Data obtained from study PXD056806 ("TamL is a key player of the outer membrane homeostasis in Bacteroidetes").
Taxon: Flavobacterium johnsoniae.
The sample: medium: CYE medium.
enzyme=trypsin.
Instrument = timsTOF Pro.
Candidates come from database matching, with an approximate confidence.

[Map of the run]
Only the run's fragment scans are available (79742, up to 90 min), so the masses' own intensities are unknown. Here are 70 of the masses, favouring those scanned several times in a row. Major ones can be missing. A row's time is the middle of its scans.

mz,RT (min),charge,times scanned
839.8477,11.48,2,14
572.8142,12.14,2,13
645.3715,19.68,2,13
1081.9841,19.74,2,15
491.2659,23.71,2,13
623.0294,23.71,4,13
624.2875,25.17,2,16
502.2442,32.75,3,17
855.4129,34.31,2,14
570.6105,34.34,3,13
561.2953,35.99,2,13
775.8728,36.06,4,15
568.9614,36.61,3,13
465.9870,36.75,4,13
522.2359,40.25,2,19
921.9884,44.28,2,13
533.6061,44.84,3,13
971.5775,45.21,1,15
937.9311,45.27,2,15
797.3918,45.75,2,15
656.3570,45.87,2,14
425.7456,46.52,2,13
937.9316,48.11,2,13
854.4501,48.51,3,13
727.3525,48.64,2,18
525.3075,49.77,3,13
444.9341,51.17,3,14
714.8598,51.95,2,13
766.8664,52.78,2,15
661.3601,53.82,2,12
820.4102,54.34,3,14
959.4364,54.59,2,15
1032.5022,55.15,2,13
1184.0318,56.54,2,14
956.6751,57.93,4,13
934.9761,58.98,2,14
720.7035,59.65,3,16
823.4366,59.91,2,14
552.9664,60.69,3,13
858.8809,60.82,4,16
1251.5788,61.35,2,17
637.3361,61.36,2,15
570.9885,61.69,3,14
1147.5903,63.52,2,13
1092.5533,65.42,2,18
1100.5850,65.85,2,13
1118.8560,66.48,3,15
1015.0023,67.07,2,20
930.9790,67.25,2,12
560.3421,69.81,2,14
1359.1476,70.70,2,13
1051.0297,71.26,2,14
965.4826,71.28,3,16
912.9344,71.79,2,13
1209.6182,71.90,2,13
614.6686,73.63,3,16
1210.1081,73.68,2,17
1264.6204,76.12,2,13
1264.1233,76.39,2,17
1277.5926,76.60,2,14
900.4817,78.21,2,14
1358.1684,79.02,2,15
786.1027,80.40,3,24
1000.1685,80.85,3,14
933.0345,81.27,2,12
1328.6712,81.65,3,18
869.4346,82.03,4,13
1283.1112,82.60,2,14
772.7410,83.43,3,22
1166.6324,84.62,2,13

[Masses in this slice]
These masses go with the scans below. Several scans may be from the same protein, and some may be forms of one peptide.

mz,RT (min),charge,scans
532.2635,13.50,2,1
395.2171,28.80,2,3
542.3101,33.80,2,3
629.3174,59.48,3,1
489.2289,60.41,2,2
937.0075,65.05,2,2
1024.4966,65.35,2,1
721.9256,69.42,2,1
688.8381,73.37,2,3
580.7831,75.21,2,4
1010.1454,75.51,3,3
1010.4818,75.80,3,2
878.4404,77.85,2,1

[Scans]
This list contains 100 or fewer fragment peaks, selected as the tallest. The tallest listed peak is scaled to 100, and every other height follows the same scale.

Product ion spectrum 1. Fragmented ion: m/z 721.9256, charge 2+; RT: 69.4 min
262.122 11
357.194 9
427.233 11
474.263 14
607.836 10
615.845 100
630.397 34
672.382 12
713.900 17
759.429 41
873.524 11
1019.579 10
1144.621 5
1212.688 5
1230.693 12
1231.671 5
Peak assignments:
* 615.845 = y10^2
* 630.397 = y5
* 672.382 = y11^2
* 759.429 = y6
* 1019.579 = y8
* 1212.688 = y10-H2O
* 1230.693 = y10
Sequences that fit:
  VIPNFIELDKVR - strong

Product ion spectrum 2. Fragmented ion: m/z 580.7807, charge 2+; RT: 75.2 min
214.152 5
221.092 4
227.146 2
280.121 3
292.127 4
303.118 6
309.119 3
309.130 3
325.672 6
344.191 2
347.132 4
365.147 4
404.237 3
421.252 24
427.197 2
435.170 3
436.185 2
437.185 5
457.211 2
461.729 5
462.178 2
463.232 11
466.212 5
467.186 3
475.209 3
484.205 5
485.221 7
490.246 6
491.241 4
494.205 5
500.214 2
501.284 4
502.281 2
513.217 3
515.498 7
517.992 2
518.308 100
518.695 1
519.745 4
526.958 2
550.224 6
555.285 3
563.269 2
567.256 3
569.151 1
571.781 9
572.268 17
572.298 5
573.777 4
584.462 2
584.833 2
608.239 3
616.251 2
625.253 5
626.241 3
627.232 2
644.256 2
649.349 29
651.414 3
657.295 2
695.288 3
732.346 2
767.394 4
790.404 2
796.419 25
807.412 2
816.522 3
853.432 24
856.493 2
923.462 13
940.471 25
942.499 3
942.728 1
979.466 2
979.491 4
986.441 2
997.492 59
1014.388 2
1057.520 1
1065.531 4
Peak assignments:
* 221.092 = b2
* 292.127 = internal SGF
* 347.132 = b4-H2O
* 365.147 = b4
* 421.252 = y3
* 461.729 = y8-H2O^2
* 490.246 = y9-H2O^2
* 494.205 = b5-H2O
* 501.284 = y4-NH3
* 518.308 = y4
* 571.781 = parent-H2O^2
* 572.268 = parent-NH3^2
* 649.349 = y5
* 796.419 = y6
* 853.432 = y7
* 940.471 = y8
* 979.491 = y9-H2O
* 986.441 = b9
* 997.492 = y9
Sequences that fit:
  YGSGFMPFVR - very strong

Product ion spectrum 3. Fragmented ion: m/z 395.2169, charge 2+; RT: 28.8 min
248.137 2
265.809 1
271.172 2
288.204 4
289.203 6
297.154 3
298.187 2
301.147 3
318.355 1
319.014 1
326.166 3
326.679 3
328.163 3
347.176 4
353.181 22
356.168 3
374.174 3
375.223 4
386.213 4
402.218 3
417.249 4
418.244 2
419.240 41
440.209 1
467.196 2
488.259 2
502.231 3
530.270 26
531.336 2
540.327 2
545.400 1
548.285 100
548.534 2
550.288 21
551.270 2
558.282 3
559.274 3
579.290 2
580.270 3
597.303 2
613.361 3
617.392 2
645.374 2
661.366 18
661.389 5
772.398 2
Peak assignments:
* 271.172 = y2-NH3
* 288.204 = y2
* 353.181 = b4-H2O
* 374.174 = internal IEM
* 386.213 = parent-H2O^2
* 402.218 = y3-NH3
* 419.240 = y3
* 502.231 = b5
* 530.270 = y4-H2O
* 548.285 = y4
* 597.303 = b6-H2O
* 661.366 = y5
Sequences that fit:
  GAIEMIR - strong

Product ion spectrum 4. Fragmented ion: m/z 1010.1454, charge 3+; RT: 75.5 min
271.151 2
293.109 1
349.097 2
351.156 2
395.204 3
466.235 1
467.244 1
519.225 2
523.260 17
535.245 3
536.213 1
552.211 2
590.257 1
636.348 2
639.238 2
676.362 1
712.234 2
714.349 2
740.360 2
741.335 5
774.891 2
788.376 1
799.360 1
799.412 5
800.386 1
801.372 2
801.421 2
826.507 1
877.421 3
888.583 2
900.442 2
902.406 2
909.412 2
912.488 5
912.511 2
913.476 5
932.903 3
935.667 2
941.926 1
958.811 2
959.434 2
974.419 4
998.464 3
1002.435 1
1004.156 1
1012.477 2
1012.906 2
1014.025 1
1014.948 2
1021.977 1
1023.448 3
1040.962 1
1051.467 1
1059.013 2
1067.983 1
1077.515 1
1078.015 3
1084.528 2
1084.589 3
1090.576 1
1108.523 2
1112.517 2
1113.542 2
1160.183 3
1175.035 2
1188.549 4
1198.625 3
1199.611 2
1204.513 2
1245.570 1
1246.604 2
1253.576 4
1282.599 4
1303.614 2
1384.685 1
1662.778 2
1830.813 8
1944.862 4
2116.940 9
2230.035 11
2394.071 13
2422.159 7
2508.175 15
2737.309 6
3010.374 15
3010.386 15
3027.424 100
Peak assignments:
* 293.109 = b2
* 395.204 = y3
* 466.235 = y4
* 523.260 = y5
* 552.211 = internal DSYW
* 590.257 = b5-NH3
* 636.348 = y6
* 741.335 = b13^2
* 799.412 = y7
* 877.421 = b7
* 912.488 = y8
* 1004.156 = parent-H2O^3
* 1014.948 = b17-NH3^2
* 1023.448 = b17^2
* 1067.983 = y19-NH3^2
* 1084.589 = y10
* 1188.549 = b20-NH3^2
* 1198.625 = y11
* 1253.576 = b21^2
* 1384.685 = y12
* 1830.813 = b15
* 1944.862 = b16
* 2116.940 = b18
* 2230.035 = b19
* 2422.159 = y21
Sequences that fit:
  YESNINRPAFSDSYWNTALYLGAGYR - very strong

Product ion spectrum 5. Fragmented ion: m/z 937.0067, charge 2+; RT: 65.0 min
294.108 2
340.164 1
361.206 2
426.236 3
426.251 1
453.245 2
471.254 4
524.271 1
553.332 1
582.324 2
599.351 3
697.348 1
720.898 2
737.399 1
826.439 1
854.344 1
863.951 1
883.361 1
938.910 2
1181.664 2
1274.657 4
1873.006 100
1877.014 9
Peak assignments:
* 361.206 = y3
* 453.245 = b5-H2O
* 471.254 = b5
* 582.324 = b6-NH3
* 599.351 = b6
* 737.399 = y13^2
* 863.951 = b16^2
* 1274.657 = y11
* 1873.006 = parent
Sequences that fit:
  ATINAKPQLEIFADDVK - strong

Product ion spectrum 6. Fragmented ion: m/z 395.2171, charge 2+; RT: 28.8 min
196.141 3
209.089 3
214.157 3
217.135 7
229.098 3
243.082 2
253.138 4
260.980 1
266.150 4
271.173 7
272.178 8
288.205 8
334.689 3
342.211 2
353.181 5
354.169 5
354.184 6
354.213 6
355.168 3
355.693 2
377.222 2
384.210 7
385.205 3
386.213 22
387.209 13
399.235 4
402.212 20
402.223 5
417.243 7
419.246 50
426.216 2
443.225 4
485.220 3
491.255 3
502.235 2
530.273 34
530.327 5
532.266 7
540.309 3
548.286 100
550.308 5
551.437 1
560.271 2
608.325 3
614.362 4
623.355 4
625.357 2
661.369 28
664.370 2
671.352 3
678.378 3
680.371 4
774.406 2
The same precursor as scan 3 and at about the same time. The peaks in common include that scan's b5, y2, y3, y4 and y5.
Peak assignments:
* 214.157 = a3
* 271.173 = y2-NH3
* 288.205 = y2
* 353.181 = b4-H2O
* 386.213 = parent-H2O^2
* 402.212 = y3-NH3
* 419.246 = y3
* 502.235 = b5
* 530.273 = y4-H2O
* 548.286 = y4
* 661.369 = y5
Sequences that fit:
  GAIEMIR - strong

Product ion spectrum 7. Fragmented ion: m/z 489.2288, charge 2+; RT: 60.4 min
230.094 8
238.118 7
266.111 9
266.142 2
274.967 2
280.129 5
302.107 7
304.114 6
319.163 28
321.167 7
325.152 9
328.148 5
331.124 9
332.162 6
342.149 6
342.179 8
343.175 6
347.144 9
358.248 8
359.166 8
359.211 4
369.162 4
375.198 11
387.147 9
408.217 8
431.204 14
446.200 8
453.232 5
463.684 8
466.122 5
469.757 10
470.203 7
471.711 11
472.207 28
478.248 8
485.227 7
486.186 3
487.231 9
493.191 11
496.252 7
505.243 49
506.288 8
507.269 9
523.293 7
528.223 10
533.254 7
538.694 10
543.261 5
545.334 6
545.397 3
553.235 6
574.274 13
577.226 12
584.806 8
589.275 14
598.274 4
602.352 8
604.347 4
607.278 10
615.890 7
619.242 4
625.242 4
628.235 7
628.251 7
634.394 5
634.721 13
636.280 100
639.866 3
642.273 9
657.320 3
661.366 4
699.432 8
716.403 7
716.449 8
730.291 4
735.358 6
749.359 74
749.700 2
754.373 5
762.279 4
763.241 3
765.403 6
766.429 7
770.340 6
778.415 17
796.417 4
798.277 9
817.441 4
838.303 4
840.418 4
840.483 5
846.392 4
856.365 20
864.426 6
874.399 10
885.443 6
Peak assignments:
* 325.152 = b3-NH3
* 342.179 = b3
* 359.166 = y6-H2O^2
* 619.242 = y5-NH3
* 636.280 = y5
* 730.291 = b6
* 735.358 = y6
Sequences that fit:
  QNVNC[Carbamidomethyl]NTK - moderate

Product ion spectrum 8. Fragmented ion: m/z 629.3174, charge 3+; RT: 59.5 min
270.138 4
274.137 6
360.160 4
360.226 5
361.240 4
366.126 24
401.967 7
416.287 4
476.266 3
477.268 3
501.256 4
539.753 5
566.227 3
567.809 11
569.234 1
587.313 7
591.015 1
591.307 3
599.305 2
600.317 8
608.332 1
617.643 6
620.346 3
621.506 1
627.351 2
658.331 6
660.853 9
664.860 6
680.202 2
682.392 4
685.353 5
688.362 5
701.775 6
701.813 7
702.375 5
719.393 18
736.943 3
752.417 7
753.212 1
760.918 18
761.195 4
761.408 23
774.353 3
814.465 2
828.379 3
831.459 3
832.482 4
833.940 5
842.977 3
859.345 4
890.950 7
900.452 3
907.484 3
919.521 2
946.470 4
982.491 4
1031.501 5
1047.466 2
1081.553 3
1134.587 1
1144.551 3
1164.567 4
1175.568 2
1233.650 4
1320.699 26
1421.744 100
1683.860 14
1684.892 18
Peak assignments:
* 274.137 = internal SVS
* 361.240 = y3
* 366.126 = b3
* 476.266 = y4
* 567.809 = y10^2
* 591.307 = y5
* 608.332 = y11-H2O^2
* 660.853 = y12^2
* 702.375 = y6-NH3
* 719.393 = y6
* 760.918 = y14^2
* 814.465 = y7-H2O
* 832.482 = y7
* 833.940 = y15-NH3^2
* 890.950 = y16-H2O^2
* 919.521 = y8
* 1134.587 = y10
* 1233.650 = y11
* 1320.699 = y12
* 1421.744 = y13
* 1683.860 = y15
Sequences that fit:
  SDYVTSVSQSLKDDTLK - very strong

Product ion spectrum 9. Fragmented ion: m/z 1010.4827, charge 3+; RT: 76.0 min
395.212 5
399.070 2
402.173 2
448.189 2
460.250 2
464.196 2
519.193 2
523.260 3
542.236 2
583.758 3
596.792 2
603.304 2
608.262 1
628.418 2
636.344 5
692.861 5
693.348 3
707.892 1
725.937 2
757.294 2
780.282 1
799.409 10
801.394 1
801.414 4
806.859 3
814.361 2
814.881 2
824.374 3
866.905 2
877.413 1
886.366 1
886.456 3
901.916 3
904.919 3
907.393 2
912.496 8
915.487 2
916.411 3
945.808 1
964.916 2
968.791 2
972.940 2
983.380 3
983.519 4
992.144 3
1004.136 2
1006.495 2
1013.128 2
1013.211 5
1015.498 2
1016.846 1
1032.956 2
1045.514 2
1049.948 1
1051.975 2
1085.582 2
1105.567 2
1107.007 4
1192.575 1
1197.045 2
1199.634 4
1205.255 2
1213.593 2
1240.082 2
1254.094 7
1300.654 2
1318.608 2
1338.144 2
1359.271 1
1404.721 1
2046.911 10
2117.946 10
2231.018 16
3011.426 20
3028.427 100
Peak assignments:
* 523.260 = y5
* 596.792 = b10^2
* 636.344 = y6
* 692.861 = y12^2
* 799.409 = y7
* 814.361 = b14-NH3^2
* 866.905 = y15-NH3^2
* 877.413 = b7
* 907.393 = b15-NH3^2
* 912.496 = y8
* 972.940 = b16^2
* 983.519 = y9
* 1004.136 = parent-H2O^3
* 1045.514 = b9
* 1049.948 = b18-H2O^2
* 1107.007 = b19-NH3^2
* 1192.575 = b10
* 1197.045 = b20^2
* 3028.427 = parent
Sequences that fit:
  YESNINRPAFSDSYWNTALYLGAGYR at M+1 - strong

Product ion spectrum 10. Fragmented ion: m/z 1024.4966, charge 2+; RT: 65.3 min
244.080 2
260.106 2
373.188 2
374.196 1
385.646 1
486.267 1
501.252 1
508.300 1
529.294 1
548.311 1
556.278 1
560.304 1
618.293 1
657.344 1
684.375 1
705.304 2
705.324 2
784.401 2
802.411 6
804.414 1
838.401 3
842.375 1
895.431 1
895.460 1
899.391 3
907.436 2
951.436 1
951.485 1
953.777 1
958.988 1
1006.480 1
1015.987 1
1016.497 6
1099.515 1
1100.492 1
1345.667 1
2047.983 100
Peak assignments:
* 260.106 = b2
* 373.188 = b3
* 486.267 = b4
* 556.278 = b5-NH3
* 705.324 = y7
* 784.401 = b8-H2O
* 802.411 = b8
* 838.401 = y17^2
* 842.375 = y8
* 899.391 = y9
* 951.436 = b19^2
* 958.988 = y19^2
* 1015.987 = parent-NH3^2
* 1099.515 = y11
* 2047.983 = parent
Sequences that fit:
  MQLLSSAAFSLGHGGNDSQK - very strong

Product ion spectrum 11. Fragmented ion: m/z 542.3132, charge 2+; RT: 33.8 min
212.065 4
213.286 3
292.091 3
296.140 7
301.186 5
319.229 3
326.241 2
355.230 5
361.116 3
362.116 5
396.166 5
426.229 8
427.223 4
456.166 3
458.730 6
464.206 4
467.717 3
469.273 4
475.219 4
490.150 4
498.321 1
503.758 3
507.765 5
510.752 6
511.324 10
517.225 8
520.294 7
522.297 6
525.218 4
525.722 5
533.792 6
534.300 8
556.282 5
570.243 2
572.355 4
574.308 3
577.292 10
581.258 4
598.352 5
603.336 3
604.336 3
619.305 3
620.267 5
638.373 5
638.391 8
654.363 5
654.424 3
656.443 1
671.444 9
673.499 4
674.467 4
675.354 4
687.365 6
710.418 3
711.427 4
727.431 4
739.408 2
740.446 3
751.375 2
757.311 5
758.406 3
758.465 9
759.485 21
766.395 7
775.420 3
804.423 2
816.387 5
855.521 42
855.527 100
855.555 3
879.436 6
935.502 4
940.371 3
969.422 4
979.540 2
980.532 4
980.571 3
Peak assignments:
* 212.065 = b2-NH3
* 533.792 = parent-NH3^2
* 638.391 = internal PSQILV
* 654.424 = y6-NH3
* 671.444 = y6
* 758.465 = y7
* 855.527 = y8
Sequences that fit:
  NNPSQILVAK - strong

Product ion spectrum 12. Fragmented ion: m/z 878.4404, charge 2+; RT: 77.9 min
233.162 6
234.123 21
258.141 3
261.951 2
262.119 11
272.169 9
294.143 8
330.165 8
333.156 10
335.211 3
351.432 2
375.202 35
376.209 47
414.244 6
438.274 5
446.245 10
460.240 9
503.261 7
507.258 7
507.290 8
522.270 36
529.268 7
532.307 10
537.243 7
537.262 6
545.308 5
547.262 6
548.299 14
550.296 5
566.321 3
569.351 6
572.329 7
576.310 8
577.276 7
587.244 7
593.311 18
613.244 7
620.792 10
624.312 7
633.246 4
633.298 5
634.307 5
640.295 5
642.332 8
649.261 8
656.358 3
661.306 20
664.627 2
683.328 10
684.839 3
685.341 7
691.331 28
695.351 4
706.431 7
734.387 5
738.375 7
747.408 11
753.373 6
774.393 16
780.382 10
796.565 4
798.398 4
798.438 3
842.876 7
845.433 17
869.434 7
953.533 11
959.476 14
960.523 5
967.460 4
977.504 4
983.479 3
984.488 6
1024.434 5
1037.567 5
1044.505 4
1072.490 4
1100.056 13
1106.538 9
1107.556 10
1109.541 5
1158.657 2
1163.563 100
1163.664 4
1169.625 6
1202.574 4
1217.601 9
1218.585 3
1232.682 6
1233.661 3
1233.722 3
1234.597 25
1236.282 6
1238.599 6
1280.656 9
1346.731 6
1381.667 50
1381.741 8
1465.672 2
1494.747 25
Peak assignments:
* 234.123 = a2
* 258.141 = y2-H2O
* 262.119 = b2
* 333.156 = internal FNA
* 375.202 = b3
* 522.270 = b4
* 529.268 = y5-H2O
* 547.262 = y5
* 593.311 = b5
* 633.298 = b6-NH3
* 661.306 = y6
* 691.331 = y13^2
* 774.393 = y7
* 780.382 = b7-NH3
* 845.433 = y8
* 869.434 = parent-H2O^2
* 959.476 = y9
* 1106.538 = y10
* 1163.563 = y11
* 1234.597 = y12
* 1280.656 = b12
* 1381.667 = y13
* 1494.747 = y14
Sequences that fit:
  NFIFAGFNALNAAEEK - very strong

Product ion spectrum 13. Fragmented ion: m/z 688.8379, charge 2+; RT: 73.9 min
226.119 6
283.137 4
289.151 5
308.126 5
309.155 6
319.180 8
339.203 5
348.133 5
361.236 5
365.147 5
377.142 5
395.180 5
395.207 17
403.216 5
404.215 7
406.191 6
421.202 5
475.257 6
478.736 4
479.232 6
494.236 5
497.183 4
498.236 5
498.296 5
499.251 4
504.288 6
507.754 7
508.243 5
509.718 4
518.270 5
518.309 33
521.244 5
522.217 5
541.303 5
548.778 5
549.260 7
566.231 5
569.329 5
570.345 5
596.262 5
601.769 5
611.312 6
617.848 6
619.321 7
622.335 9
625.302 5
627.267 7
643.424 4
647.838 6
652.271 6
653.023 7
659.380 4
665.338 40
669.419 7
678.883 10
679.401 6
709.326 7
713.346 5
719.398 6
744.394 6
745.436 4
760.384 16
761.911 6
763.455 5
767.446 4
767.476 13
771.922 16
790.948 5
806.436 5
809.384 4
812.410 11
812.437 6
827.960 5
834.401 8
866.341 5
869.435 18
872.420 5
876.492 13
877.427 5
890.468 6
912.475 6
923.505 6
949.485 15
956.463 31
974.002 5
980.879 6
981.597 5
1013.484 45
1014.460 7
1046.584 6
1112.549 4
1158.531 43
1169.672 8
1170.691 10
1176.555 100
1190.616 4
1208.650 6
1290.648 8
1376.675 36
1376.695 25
Peak assignments:
* 308.126 = internal YGS
* 365.147 = internal YGSG
* 421.202 = b4
* 478.736 = y8^2
* 498.236 = y9-H2O^2
* 508.243 = b5
* 518.309 = y4
* 665.338 = y5
* 812.410 = y6
* 869.435 = y7
* 949.485 = y9-CH4SO
* 956.463 = y8
* 1013.484 = y9
* 1112.549 = y10-CH4SO
* 1158.531 = y10-H2O
* 1176.555 = y10
Sequences that fit:
  SLYGSGFM[Oxidation]PFVR - very strong

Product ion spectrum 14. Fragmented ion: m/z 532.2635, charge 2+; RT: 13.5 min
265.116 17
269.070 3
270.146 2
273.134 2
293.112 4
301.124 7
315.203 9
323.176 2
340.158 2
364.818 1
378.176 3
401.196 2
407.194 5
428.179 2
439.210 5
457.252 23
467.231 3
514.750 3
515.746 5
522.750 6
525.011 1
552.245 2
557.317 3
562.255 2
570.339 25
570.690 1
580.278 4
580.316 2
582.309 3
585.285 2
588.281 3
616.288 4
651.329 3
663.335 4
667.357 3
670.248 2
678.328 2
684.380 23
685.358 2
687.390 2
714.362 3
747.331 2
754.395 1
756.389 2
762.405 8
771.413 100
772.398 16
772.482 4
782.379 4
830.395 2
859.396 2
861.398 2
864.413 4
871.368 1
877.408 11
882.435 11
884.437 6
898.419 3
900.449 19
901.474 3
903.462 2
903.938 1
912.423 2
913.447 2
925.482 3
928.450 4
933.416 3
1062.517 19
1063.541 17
Against scan 4, this peptide measures about 1964.90 Da lighter. The peaks in common include that scan's b2 and b7. Shifted by that mass: that scan's y21 to 457.252 (y4 here).
Peak assignments:
* 265.116 = a2
* 293.112 = b2
* 439.210 = b7^2
* 457.252 = y4
* 570.339 = y5
* 667.357 = y6-NH3
* 684.380 = y6
* 754.395 = y7-NH3
* 771.413 = y7
* 859.396 = b7-H2O
* 877.408 = b7
* 882.435 = y8-H2O
* 900.449 = y8
Sequences that fit:
  YESNINRPA - very strong

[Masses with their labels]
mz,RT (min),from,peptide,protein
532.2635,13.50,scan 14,YESNINRPA,Alpha-ketoglutarate decarboxylase (A0A1M5H4P3)
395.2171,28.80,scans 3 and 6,GAIEMIR,Uncharacterized protein (A0A1J7CPX6)
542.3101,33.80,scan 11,NNPSQILVAK,PD-(D/E)XK endonuclease-like domain-containing protein (A5FM38)
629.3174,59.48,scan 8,SDYVTSVSQSLKDDTLK,N-acetyl-alpha-D-glucosaminyl L-malate synthase BshA (A0A1M5IEC5)
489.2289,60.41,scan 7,QNVNC[Carbamidomethyl]NTK (uncertain),"Uncharacterized protein (A0A1J7CPX6), if the peptide is right"
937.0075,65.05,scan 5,ATINAKPQLEIFADDVK,Iron-regulated ABC transporter permease protein SufD (A0A1M5H9W3)
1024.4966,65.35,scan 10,MQLLSSAAFSLGHGGNDSQK,Phosphate transporter (A0A1J7BSC0)
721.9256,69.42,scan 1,VIPNFIELDKVR,N-acetyl-alpha-D-glucosaminyl L-malate synthase BshA (A0A1M5IEC5)
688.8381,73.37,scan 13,SLYGSGFM[Oxidation]PFVR,Alpha-ketoglutarate decarboxylase (A0A1M5H4P3)
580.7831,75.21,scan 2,YGSGFMPFVR,Alpha-ketoglutarate decarboxylase (A0A1M5H4P3)
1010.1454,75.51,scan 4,YESNINRPAFSDSYWNTALYLGAGYR,Alpha-ketoglutarate decarboxylase (A0A1M5H4P3)
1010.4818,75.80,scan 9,YESNINRPAFSDSYWNTALYLGAGYR at M+1,Alpha-ketoglutarate decarboxylase (A0A1M5H4P3)
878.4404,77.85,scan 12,NFIFAGFNALNAAEEK,PD-(D/E)XK endonuclease-like domain-containing protein (A5FM38)

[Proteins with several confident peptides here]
- Scans 1 and 8: 2 peptides of N-acetyl-alpha-D-glucosaminyl L-malate synthase BshA (SAMN05444388_10250, A0A1M5IEC5). These scans cover residues 145-161 and 171-182 of its 378 residues.
- Scans 2, 4, 9, 13 and 14: 4 peptides of Alpha-ketoglutarate decarboxylase (SAMN05444388_101693, A0A1M5H4P3). These scans cover residues 125-150 and 169-180 of its 183 residues.
- Scans 11 and 12: 2 peptides of PD-(D/E)XK endonuclease-like domain-containing protein (Fjoh_0696, A5FM38). These scans cover residues 198-213 and 342-351 of its 919 residues.